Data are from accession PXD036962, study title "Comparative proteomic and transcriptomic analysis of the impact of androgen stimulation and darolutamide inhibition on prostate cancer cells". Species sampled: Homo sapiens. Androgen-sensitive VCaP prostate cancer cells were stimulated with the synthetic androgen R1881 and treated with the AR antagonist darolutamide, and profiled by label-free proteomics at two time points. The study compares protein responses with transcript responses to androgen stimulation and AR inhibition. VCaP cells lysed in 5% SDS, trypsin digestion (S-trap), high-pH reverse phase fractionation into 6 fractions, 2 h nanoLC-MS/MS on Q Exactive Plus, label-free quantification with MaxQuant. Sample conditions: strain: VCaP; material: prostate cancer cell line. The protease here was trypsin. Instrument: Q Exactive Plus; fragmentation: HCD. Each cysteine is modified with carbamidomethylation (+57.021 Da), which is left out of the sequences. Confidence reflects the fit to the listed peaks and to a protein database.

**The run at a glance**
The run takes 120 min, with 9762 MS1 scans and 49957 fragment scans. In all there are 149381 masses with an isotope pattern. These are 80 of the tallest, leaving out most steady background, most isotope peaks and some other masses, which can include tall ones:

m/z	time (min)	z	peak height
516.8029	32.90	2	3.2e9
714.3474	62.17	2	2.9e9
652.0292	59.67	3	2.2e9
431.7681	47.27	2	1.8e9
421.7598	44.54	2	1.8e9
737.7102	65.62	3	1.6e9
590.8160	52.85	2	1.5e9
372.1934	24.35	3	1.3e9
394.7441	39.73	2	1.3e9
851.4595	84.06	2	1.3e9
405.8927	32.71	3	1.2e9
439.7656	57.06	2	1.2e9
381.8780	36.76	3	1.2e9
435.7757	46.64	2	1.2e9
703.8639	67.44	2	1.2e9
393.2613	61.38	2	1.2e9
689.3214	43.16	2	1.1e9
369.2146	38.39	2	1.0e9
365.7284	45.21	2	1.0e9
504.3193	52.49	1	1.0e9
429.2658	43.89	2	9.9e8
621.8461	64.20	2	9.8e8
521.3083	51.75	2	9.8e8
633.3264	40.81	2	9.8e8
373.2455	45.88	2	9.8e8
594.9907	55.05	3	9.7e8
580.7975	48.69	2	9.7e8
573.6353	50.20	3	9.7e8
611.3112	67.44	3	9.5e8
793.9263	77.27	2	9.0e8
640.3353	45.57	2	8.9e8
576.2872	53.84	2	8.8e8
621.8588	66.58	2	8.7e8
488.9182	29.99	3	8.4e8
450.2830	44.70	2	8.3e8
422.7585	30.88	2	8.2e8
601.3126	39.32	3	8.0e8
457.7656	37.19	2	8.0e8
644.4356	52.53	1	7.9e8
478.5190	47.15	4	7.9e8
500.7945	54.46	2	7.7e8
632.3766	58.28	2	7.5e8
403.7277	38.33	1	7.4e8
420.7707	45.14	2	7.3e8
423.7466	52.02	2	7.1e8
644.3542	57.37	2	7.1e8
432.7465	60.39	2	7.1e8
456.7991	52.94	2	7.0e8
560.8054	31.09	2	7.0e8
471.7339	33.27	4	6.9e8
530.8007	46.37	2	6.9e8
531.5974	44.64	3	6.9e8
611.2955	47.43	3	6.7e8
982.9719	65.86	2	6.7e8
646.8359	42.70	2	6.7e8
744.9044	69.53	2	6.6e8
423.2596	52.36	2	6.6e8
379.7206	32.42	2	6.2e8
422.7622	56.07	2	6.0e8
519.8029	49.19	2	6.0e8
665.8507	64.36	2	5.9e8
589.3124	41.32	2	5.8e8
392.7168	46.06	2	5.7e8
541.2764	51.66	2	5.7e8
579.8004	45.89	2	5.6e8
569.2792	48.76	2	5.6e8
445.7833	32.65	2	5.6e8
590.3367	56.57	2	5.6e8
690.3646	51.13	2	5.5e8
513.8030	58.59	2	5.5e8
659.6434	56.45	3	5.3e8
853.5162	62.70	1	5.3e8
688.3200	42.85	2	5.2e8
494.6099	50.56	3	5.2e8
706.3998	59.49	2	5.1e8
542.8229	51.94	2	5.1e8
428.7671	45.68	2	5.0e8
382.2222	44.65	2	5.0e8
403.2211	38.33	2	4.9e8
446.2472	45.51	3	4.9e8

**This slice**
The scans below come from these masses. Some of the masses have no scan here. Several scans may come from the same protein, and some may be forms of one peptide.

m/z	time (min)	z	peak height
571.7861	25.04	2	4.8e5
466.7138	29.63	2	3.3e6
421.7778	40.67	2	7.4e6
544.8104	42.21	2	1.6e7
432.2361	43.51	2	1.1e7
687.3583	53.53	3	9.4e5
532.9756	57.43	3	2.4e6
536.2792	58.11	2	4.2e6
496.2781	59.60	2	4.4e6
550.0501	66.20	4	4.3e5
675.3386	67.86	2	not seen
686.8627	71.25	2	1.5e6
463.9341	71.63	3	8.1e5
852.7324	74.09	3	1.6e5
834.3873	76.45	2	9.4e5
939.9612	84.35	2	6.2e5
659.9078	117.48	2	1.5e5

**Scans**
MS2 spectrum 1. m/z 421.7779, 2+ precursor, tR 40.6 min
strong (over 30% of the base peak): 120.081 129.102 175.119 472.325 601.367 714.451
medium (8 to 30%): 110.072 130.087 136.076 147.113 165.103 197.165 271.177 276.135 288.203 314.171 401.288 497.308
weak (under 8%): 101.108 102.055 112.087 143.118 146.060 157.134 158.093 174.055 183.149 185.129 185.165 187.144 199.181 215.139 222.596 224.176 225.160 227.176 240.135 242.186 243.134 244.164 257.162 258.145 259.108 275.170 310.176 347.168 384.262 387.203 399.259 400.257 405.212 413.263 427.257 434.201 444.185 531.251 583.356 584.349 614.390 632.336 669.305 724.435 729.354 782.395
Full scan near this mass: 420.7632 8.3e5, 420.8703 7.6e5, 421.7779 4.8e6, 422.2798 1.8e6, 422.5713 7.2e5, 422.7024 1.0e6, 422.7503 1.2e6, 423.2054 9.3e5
Assignments: {"y_1 +R": 175.119, "y_2 +I": 288.203, "y_3 +L": 401.288, "y_4 +A": 472.325, "y_5 +E": 601.367, "y_6 +L": 714.451, "b_2 +KL": 242.186, "y_1-NH3": 158.093, "y_2-NH3": 271.177, "y_3-NH3": 384.262, "y_5-H2O": 583.356, "b_2-H2O": 224.176, "b_2-NH3": 225.160, "a_1": 101.108, "parent-NH3²⁺": 413.263, "internal AL-CO": 157.134, "internal AL": 185.129, "internal LI-CO": 199.181, "internal LE-CO": 215.139, "internal LI": 227.176, "internal LE": 243.134, "internal LEA": 314.171, "internal LEAL": 427.257, "imm. E": 102.055, "imm. R-NH3": 112.087}
Plausible peptides:
  KLEALIR (confident)
Protein: Rho-associated protein kinase 2 (ROCK2, O75116)

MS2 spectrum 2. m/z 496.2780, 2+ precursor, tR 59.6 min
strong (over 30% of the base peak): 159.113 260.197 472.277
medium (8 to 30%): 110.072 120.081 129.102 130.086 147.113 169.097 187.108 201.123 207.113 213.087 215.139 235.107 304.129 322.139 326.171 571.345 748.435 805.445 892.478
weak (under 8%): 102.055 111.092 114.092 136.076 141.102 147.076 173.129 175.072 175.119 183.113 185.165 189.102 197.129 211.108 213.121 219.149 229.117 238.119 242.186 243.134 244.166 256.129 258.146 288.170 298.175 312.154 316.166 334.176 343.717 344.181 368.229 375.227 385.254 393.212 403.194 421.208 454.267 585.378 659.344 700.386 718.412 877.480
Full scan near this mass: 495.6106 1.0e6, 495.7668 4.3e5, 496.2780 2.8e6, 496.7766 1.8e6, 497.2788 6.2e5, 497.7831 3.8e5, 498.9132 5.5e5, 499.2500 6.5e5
Assignments: {"y_1 +K": 147.113, "y_2 +L": 260.197, "y_3 +D": 375.227, "y_4 +P": 472.277, "y_5 +V": 571.345, "y_6 +F": 718.412, "y_7 +S": 805.445, "y_8 +S": 892.478, "b_2 +VS": 187.108, "b_4 +SF": 421.208, "y_1-H2O": 129.102, "y_1-NH3": 130.086, "y_2-H2O": 242.186, "y_4-H2O": 454.267, "b_2-H2O": 169.097, "b_3-H2O": 256.129, "b_4-H2O": 403.194, "a_2": 159.113, "a_4": 393.212, "internal SS-CO": 147.076, "internal SS": 175.072, "internal VP": 197.129, "internal DL-CO": 201.123, "internal SF-CO": 207.113, "internal PD": 213.087, "internal DL": 229.117, "internal SF": 235.107, "internal SSF-H2O": 304.129, "internal VPD": 312.154, "internal SFV-H2O": 316.166, "internal SSF": 322.139, "internal PDL": 326.171, "internal SFV": 334.176, "imm. F": 120.081}
Plausible peptides:
  VSSFVPDLK (confident)
Protein: Telomerase-binding protein EST1A (SMG6, Q86US8)

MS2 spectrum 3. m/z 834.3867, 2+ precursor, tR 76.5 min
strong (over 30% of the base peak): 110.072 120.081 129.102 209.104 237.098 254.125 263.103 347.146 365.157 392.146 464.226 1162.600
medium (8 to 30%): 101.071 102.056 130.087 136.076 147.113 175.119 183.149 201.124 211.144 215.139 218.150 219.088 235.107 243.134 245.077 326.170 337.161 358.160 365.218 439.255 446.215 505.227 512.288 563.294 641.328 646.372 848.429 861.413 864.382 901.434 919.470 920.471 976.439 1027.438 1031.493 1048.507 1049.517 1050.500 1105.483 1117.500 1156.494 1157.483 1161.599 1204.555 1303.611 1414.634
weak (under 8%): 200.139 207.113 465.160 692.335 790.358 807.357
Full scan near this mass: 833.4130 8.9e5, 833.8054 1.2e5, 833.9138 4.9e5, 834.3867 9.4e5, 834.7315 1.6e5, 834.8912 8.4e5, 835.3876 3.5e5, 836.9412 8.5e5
Assignments: {"y_1 +K": 147.113, "y_2 +A": 218.150, "y_3 +F": 365.218, "y_4 +F": 512.288, "y_5 +E": 641.328, "y_7 +GY": 861.413, "y_8 +D": 976.439, "y_9 +E": 1105.483, "y_10 +V": 1204.555, "y_11 +V": 1303.611, "b_2 +(+27.99)-AH": 237.098, "b_3 +Q": 365.157, "b_4 +V": 464.226, "b_5 +V": 563.294, "b_6 +E": 692.335, "b_7 +D": 807.357, "b_8 +G": 864.382, "b_9 +Y": 1027.438, "b_10 +E": 1156.494, "y_1-H2O": 129.102, "y_1-NH3": 130.087, "y_2-H2O": 200.139, "y_2-NH3": 201.124, "y_12-NH3": 1414.634, "b_2-H2O": 219.088, "b_3-H2O": 347.146, "b_4-H2O": 446.215, "b_9-H2O²⁺": 505.227, "a_2": 209.104, "a_3": 337.161, "internal ED": 245.077, "internal EDGY": 465.160, "imm. Q": 101.071, "imm. E": 102.056, "imm. H": 110.072, "imm. F": 120.081, "imm. Y": 136.076}
Plausible peptides:
  (+27.99)-AHQVVEDGYEFFAK (likely)
Protein: Serine/threonine-protein phosphatase PP1-alpha catalytic subunit (PPP1CA, P62136) (or a close relative), if the peptide is right

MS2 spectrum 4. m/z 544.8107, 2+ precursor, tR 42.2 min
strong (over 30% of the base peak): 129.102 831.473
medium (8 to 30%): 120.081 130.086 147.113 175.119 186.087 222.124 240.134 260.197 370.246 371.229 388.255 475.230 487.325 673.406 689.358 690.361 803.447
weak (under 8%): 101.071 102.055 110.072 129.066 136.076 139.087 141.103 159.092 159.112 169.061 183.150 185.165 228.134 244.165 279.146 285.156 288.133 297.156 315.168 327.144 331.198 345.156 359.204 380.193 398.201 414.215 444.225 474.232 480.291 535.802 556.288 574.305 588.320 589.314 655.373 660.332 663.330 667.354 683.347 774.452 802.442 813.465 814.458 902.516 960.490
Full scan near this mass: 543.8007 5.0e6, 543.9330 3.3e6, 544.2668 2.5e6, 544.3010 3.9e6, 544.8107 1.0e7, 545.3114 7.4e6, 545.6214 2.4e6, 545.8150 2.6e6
Assignments: {"y_1 +K": 147.113, "y_2 +L": 260.197, "y_3 +Q": 388.255, "y_4 +V": 487.325, "y_4²⁺": 244.165, "y_5 +W": 673.406, "y_6 +T": 774.452, "y_7 +G": 831.473, "y_8²⁺ +K": 480.291, "b_3 +EKG": 315.168, "y_1-H2O": 129.102, "y_1-NH3": 130.086, "y_3-H2O": 370.246, "y_3-NH3": 371.229, "y_7-H2O": 813.465, "b_2-H2O": 240.134, "b_3-H2O": 297.156, "b_4-H2O": 398.201, "b_6-H2O": 683.347, "a_1": 102.055, "parent-H2O²⁺": 535.802, "internal GTW-H2O": 327.144, "internal GTW": 345.156, "internal WVQ": 414.215, "internal GTWV": 444.225, "imm. Q": 101.071, "imm. W": 159.092}
Plausible peptides:
  EKGTWVQLK (confident)
Protein: Large ribosomal subunit protein eL21 (RPL21, P46778)

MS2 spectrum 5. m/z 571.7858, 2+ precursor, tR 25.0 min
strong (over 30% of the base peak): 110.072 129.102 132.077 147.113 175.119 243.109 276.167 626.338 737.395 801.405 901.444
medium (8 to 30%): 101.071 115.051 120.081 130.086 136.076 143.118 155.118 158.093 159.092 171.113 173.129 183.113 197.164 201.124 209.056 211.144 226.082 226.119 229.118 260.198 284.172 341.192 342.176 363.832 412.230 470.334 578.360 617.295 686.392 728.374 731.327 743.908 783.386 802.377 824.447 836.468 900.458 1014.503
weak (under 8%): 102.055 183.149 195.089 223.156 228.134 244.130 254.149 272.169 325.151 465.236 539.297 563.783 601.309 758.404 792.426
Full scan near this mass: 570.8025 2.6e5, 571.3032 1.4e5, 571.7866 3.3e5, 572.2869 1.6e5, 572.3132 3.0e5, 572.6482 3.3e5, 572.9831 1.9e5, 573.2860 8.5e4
Assignments: {"y_1 +K": 147.113, "y_2 +H": 284.172, "y_3 +G": 341.192, "y_5 +M(+15.99)L": 601.309, "y_8 +VAE": 900.458, "b_2 +NQ": 243.109, "b_3 +V": 342.176, "b_7": 802.377, "y_1-H2O": 129.102, "y_1-NH3": 130.086, "y_7-CH4SO": 737.395, "y_7-H2O": 783.386, "b_2-NH3": 226.082, "b_3-NH3": 325.151, "imm. Q": 101.071, "imm. E": 102.055, "imm. H": 110.072}
Plausible peptides:
  NQVAEM(+15.99)LGHK (confident)
Protein: WD repeat-containing protein 62 (WDR62, O43379)

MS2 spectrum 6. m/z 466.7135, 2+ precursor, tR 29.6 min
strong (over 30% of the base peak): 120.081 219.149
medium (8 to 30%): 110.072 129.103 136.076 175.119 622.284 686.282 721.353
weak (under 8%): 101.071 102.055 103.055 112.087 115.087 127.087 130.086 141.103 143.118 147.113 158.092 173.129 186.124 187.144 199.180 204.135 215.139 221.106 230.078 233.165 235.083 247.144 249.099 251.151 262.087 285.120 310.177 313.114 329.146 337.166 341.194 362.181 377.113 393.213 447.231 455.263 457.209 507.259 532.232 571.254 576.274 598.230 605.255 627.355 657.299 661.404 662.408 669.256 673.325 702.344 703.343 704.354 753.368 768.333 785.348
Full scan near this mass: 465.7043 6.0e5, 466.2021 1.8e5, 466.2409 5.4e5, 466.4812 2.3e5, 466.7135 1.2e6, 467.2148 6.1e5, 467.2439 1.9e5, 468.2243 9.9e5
Assignments: {"y_1 +K": 147.113, "y_2 +Y": 310.177, "y_3 +M(+15.99)": 457.209, "y_4 +N": 571.254, "y_5 +D": 686.282, "y_6 +V": 785.348, "b_2 +FV": 247.144, "y_1-H2O": 129.103, "y_1-NH3": 130.086, "y_3-CH4SO": 393.213, "y_4-CH4SO": 507.259, "y_5-CH4SO": 622.284, "y_5-NH3": 669.256, "y_6-CH4SO": 721.353, "a_2": 219.149, "internal DN": 230.078, "internal NM(+15.99)": 262.087, "internal VDN": 329.146, "internal DNM(+15.99)": 377.113, "imm. F": 120.081, "imm. Y": 136.076}
Plausible peptides:
  FVDNM(+15.99)YK (confident)
Protein: G-patch domain and KOW motifs-containing protein (GPKOW, Q92917)

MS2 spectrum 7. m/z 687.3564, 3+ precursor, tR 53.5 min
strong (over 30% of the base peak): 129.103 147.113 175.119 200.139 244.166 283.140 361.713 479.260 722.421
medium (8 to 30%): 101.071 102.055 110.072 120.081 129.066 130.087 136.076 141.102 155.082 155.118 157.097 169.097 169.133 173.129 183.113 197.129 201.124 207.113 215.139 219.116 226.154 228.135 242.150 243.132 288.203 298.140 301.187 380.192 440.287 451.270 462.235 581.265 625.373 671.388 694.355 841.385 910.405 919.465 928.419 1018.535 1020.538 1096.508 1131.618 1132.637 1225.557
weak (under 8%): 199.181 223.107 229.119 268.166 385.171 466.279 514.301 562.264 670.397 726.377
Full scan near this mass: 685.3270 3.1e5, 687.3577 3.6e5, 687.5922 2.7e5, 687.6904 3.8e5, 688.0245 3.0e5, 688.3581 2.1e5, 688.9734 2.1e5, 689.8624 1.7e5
Assignments: {"y_1 +K": 147.113, "y_2 +P": 244.166, "y_4 +PV": 440.287, "y_6 +GQ": 625.373, "y_7 +P": 722.421, "y_7²⁺": 361.713, "y_11": 1132.637, "b_2 +NL": 228.135, "b_5 +ESH": 581.265, "b_6 +L": 694.355, "b_7 +M(+15.99)": 841.385, "b_8 +S": 928.419, "b_10 +PA": 1096.508, "b_11 +E": 1225.557, "y_1-H2O": 129.103, "y_1-NH3": 130.087, "y_2-H2O": 226.154, "b_8-H2O": 910.405, "a_2": 200.139, "internal IPG": 268.166, "internal PGQ": 283.140, "internal PAE": 298.140, "internal PGQP": 380.192, "internal SPAE": 385.171, "internal PGQPV": 479.260, "imm. Q": 101.071, "imm. E": 102.055, "imm. H": 110.072}
Plausible peptides:
  NLESHLM(+15.99)SPAEIPGQPVPK (confident)
Protein: Eukaryotic translation initiation factor 4E transporter (EIF4ENIF1, Q9NRA8)

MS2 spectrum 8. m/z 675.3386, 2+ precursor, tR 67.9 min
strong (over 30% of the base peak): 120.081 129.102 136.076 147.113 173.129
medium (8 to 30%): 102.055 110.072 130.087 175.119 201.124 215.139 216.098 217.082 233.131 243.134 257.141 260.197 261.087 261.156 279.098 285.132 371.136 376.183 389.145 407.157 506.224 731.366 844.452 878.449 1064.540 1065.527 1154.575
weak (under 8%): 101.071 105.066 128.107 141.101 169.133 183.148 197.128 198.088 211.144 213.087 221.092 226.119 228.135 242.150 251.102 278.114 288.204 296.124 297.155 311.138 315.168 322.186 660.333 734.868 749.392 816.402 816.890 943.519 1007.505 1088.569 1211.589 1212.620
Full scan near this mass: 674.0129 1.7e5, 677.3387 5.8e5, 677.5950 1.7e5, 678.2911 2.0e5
Assignments: {"y_1 +K": 147.113, "y_2 +N": 261.156, "y_3 +D": 376.183, "y_6 +NGL": 660.333, "y_7 +A": 731.366, "y_8 +L": 844.452, "y_9 +V": 943.519, "b_2 +(+27.99)-YS": 279.098, "b_3 +Q": 407.157, "b_4 +V": 506.224, "y_1-H2O": 129.102, "y_1-NH3": 130.087, "b_2-H2O": 261.087, "b_3-H2O": 389.145, "a_2": 251.102, "internal SQV-H2O": 297.155, "internal SQV": 315.168, "imm. Q": 101.071, "imm. Y": 136.076}
Plausible peptides:
  (+27.99)-YSQVLANGLDNK (likely)
  YS(+27.99)QVLANGLDNK (unlikely)
Localization is not certain.
Protein: Small ribosomal subunit protein uS13 (RPS18, P62269)

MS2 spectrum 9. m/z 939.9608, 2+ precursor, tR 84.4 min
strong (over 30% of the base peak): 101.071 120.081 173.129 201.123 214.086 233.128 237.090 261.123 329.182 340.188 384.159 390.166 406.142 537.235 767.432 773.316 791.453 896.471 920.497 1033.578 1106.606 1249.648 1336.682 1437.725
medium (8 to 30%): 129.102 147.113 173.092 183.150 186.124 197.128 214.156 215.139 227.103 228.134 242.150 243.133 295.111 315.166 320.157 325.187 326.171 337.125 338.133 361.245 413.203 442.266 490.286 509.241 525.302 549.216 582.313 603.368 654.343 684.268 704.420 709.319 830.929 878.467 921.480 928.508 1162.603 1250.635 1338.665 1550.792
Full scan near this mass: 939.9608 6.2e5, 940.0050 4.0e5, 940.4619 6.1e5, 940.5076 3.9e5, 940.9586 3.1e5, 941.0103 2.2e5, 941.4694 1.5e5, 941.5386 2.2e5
Assignments: {"y_2 +M(+15.99)A": 237.090, "y_3 +F": 384.159, "y_6 +PYE": 773.316, "y_11": 1338.665, "b_2 +GK": 186.124, "b_3 +E": 315.166, "b_6 +PEL": 654.343, "b_7 +L": 767.432, "b_8 +E": 896.471, "b_10 +PI": 1106.606, "y_2-CH4SO": 173.092, "y_6-CH4SO": 709.319, "b_8-H2O": 878.467, "internal PEL": 340.188, "internal PYE": 390.166, "internal PYEF": 537.235, "internal PELLE": 582.313, "internal PYEFM(+15.99)": 684.268, "imm. F": 120.081}
Plausible peptides:
  GKEPELLEPIPYEFM(+15.99)A (confident)
Protein: Large ribosomal subunit protein eL21 (RPL21, P46778)

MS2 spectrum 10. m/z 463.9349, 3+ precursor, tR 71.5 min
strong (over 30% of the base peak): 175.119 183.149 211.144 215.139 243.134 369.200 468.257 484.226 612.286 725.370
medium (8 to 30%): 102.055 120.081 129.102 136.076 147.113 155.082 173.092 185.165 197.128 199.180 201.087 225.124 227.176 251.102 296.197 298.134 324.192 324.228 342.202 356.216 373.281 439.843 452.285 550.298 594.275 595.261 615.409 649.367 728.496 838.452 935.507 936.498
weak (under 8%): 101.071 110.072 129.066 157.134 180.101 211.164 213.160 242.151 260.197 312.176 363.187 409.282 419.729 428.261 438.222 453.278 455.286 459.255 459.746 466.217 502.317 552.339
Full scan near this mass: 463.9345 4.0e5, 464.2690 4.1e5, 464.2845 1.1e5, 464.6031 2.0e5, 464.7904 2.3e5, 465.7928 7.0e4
Assignments: {"y_1 +R": 175.119, "y_2 +H": 312.176, "y_3 +G": 369.200, "y_4 +N(+0.98)": 484.226, "y_5 +Q": 612.286, "y_6 +I": 725.370, "y_6²⁺": 363.187, "y_7 +L": 838.452, "y_7²⁺": 419.729, "y_8 +P": 935.507, "y_8²⁺": 468.257, "b_2 +EL": 243.134, "b_3 +V": 342.202, "b_4 +I": 455.286, "b_5 +P": 552.339, "y_4-H2O": 466.217, "y_5-NH3": 595.261, "y_5-NH3²⁺": 298.134, "y_8-NH3²⁺": 459.746, "b_2-H2O": 225.124, "b_3-H2O": 324.192, "a_1": 102.055, "a_2": 215.139, "internal IP-CO": 183.149, "internal LV-CO": 185.165, "internal LI-CO": 199.180, "internal IP": 211.144, "internal LV": 213.160, "internal LI": 227.176, "internal IQ": 242.151, "internal IPL": 324.228, "internal PLIQ": 452.285, "imm. Q": 101.071, "imm. H": 110.072}
Plausible peptides:
  ELVIPLIQN(+0.98)GHR (confident)
Protein: G-patch domain and KOW motifs-containing protein (GPKOW, Q92917)

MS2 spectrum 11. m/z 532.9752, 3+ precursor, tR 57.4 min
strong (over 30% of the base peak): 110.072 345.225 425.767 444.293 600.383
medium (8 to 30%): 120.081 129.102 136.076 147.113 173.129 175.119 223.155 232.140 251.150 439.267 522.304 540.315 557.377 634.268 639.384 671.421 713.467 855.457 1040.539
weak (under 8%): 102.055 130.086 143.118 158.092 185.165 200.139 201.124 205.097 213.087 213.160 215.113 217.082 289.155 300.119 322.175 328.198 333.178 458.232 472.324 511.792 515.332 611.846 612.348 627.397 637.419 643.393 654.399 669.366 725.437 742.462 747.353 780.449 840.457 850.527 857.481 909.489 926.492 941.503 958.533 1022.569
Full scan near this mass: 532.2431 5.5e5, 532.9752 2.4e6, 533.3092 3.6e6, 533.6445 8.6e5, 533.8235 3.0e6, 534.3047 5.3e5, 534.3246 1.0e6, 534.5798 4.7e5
Assignments: {"y_1 +R": 175.119, "y_2 +G": 232.140, "y_3 +L": 345.225, "y_4 +V": 444.293, "y_5 +L": 557.377, "y_6 +N": 671.421, "y_7 +A": 742.462, "y_8 +D": 857.481, "y_9 +T": 958.533, "b_5": 439.267, "b_6 +T": 540.315, "b_7 +V": 639.384, "b_9 +TD": 855.457, "b_10 +A": 926.492, "b_11 +N": 1040.539, "y_1-NH3": 158.092, "y_2-NH3": 215.113, "y_3-NH3": 328.198, "y_6-NH3": 654.399, "y_7-NH3": 725.437, "y_8-NH3": 840.457, "y_9-NH3": 941.503, "b_6-H2O": 522.304}
Plausible peptides:
  KGGPVTVTDANLVLGR (confident)
Protein: 5-oxoprolinase (OPLAH, O14841)

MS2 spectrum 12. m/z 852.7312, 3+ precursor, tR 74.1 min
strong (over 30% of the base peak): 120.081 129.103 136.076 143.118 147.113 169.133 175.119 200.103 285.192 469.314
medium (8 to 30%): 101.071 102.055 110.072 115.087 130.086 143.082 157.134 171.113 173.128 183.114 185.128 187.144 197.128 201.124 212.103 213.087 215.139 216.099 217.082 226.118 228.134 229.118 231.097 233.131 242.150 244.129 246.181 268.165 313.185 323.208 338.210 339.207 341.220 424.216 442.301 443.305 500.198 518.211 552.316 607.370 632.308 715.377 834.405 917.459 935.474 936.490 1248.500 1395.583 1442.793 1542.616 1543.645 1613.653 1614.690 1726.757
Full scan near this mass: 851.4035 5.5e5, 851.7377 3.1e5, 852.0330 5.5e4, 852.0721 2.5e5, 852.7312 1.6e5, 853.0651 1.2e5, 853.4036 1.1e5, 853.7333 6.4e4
Assignments: {"y_1 +K": 147.113, "y_3 +NY": 424.216, "y_4 +K": 552.316, "y_5 +Y": 715.377, "y_9": 1248.500, "y_10 +F": 1395.583, "b_2 +AA": 143.082, "b_3 +G": 200.103, "b_4 +I": 313.185, "b_16": 1726.757, "y_1-H2O": 129.103, "y_1-NH3": 130.086, "a_2": 115.087, "a_4": 285.192, "internal AGI": 242.150, "imm. E": 102.055, "imm. F": 120.081, "imm. Y": 136.076}
Plausible peptides:
  AAGIASETEIAFFCEEDYKNYK (probable)
Protein: UPF0538 protein C2orf76 (C2orf76, Q3KRA6)

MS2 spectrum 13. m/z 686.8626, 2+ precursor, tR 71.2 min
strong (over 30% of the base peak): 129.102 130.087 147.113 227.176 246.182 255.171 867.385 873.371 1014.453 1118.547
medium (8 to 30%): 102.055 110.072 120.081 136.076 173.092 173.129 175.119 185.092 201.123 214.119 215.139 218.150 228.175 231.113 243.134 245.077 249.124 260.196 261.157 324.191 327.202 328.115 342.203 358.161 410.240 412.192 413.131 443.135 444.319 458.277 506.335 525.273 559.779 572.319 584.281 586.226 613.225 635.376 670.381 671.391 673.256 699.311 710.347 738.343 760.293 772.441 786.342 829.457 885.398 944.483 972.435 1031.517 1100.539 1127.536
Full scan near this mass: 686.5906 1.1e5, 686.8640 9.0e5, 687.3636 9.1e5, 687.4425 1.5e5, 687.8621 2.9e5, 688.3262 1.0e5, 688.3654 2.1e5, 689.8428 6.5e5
Assignments: {"y_1 +K": 147.113, "y_2 +V": 246.182, "y_4 +FI": 506.335, "y_5 +E": 635.376, "y_6 +H": 772.441, "y_7 +G": 829.457, "y_8 +D": 944.483, "y_9 +S": 1031.517, "y_10 +S": 1118.547, "y_10²⁺": 559.779, "b_2 +(+27.99)-LI": 255.171, "b_3 +S": 342.203, "b_7": 738.343, "b_8 +E": 867.385, "b_9 +F": 1014.453, "b_10 +I": 1127.536, "y_1-H2O": 129.102, "y_1-NH3": 130.087, "y_10-H2O": 1100.539, "b_3-H2O": 324.191, "a_2": 227.176, "a_7": 710.347, "internal IS-CO": 173.129, "internal IS": 201.123, "imm. E": 102.055, "imm. H": 110.072, "imm. F": 120.081}
Plausible peptides:
  (+27.99)-LISSDGHEFIVK (probable)
Protein: Elongin-C (ELOC, Q15369)

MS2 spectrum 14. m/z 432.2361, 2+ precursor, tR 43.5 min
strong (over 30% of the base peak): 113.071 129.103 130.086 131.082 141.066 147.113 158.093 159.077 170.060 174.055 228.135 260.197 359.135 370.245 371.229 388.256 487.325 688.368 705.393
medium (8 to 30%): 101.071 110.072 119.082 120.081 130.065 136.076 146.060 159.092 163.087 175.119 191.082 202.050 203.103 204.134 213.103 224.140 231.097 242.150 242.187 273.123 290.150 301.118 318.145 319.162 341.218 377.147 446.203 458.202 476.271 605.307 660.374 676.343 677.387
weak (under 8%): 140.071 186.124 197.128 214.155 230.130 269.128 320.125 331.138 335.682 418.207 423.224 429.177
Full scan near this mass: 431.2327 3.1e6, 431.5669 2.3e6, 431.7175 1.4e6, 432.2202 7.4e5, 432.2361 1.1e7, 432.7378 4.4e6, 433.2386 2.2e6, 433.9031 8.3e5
Against scan 4, the neutral mass is about 225.15 Da lighter. The peaks in common include that scan's y_1, y_2, y_3 and y_4.
Assignments: {"y_1 +K": 147.113, "y_2 +L": 260.197, "y_3 +Q": 388.256, "y_4 +V": 487.325, "y_5 +W(+31.99)": 705.393, "b_2 +GT": 159.077, "b_3 +W(+31.99)": 377.147, "y_1-H2O": 129.103, "y_1-NH3": 130.086, "y_2-H2O": 242.187, "y_3-H2O": 370.245, "y_3-NH3": 371.229, "y_5-NH3": 688.368, "b_2-H2O": 141.066, "b_3-H2O": 359.135, "b_4-H2O": 458.202, "a_2": 131.082, "internal QL-CO": 214.155, "internal VQ": 228.135, "internal QL": 242.150, "internal W(+31.99)V-CO": 290.150, "internal W(+31.99)V": 318.145, "internal TW(+31.99)": 320.125, "internal VQL": 341.218, "internal W(+31.99)VQ": 446.203, "imm. Q": 101.071, "imm. W": 159.092}
Plausible peptides:
  GTW(+31.99)VQLK (probable)
Protein: Large ribosomal subunit protein eL21 (RPL21, P46778)

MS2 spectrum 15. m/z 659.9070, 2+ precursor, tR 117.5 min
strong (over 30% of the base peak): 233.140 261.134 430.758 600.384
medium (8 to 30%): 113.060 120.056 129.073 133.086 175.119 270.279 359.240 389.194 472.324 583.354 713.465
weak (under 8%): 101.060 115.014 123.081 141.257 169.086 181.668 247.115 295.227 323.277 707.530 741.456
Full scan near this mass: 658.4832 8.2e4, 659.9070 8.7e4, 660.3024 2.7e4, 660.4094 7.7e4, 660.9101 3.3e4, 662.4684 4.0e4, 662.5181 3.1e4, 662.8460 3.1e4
Assignments: {"y_1 +R": 175.119, "y_3 +AI": 359.240, "y_4 +L": 472.324, "y_5 +Q": 600.384, "y_6 +L": 713.465, "y_5-NH3": 583.354}
Plausible peptides:
  ITPRHLQLAIR as its M+1 isotope (probable)
Protein: Histone H2A.Z (H2AZ1, P0C0S5) (or a close relative)

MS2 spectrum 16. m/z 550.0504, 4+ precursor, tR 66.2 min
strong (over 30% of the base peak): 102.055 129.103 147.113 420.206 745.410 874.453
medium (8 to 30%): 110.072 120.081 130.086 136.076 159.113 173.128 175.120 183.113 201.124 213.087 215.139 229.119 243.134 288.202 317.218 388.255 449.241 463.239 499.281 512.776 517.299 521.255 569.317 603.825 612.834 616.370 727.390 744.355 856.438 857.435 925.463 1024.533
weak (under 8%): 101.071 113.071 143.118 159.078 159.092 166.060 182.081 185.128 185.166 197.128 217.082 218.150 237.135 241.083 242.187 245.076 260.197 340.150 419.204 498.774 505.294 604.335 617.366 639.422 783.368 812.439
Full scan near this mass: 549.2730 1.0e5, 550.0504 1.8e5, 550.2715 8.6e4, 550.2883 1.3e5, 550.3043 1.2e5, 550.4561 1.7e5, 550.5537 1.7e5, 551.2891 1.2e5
Assignments: {"y_1 +K": 147.113, "y_2 +L": 260.197, "y_3 +G": 317.218, "y_3²⁺": 159.113, "y_4 +A": 388.255, "y_5 +E": 517.299, "y_6 +V": 616.370, "y_7 +E": 745.410, "y_8 +E": 874.453, "b_2 +LK": 242.187, "b_9²⁺": 463.239, "b_10 +V": 1024.533, "b_10²⁺": 512.776, "b_11²⁺ +L": 569.317, "b_12²⁺ +S": 612.834, "y_1-H2O": 129.103, "y_1-NH3": 130.086, "y_8-H2O": 856.438, "y_8-NH3": 857.435, "b_12-H2O²⁺": 603.825, "internal LS-CO": 173.128, "internal LS-H2O": 183.113, "internal LS": 201.124, "internal ES": 217.082, "internal VE": 229.119, "imm. E": 102.055, "imm. H": 110.072}
Plausible peptides:
  LKESSHSGVVLSVEEVEAGLK (confident)
Protein: Eukaryotic translation initiation factor 4E transporter (EIF4ENIF1, Q9NRA8)

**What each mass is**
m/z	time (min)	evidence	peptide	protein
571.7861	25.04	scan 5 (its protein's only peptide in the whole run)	NQVAEM(+15.99)LGHK	WDR62 (rests on one peptide)
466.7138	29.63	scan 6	FVDNM(+15.99)YK	GPKOW
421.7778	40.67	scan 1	KLEALIR	ROCK2
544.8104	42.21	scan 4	EKGTWVQLK	RPL21
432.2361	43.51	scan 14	GTW(+31.99)VQLK	RPL21
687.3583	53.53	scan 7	NLESHLM(+15.99)SPAEIPGQPVPK	EIF4ENIF1
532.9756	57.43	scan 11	KGGPVTVTDANLVLGR	OPLAH
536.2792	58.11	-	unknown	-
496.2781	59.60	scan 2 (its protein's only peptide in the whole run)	VSSFVPDLK	SMG6 (rests on one peptide)
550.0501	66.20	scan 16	LKESSHSGVVLSVEEVEAGLK	EIF4ENIF1
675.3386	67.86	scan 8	(+27.99)-YSQVLANGLDNK (site uncertain)	RPS18
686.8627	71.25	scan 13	(+27.99)-LISSDGHEFIVK	ELOC
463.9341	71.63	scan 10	ELVIPLIQN(+0.98)GHR	GPKOW
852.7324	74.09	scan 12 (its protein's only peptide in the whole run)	AAGIASETEIAFFCEEDYKNYK	C2orf76 (rests on one peptide)
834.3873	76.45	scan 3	(+27.99)-AHQVVEDGYEFFAK (uncertain)	PPP1CA (or a close relative), if the peptide is right
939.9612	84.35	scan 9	GKEPELLEPIPYEFM(+15.99)A	RPL21
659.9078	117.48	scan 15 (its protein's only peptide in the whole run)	ITPRHLQLAIR as its M+1 isotope	H2AZ1 (or a close relative) (rests on one peptide)

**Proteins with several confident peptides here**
- Scans 4, 9 and 14: 3 peptides of Large ribosomal subunit protein eL21 (RPL21, P46778). These scans cover residues 121-129 and 145-160 of its 160 residues.
- Scans 6 and 10: 2 peptides of G-patch domain and KOW motifs-containing protein (GPKOW, Q92917). These scans cover residues 68-79 and 366-372 of its 476 residues.
- Scans 7 and 16: 2 peptides of Eukaryotic translation initiation factor 4E transporter (EIF4ENIF1, Q9NRA8). These scans cover residues 423-443 and 506-524 of its 985 residues.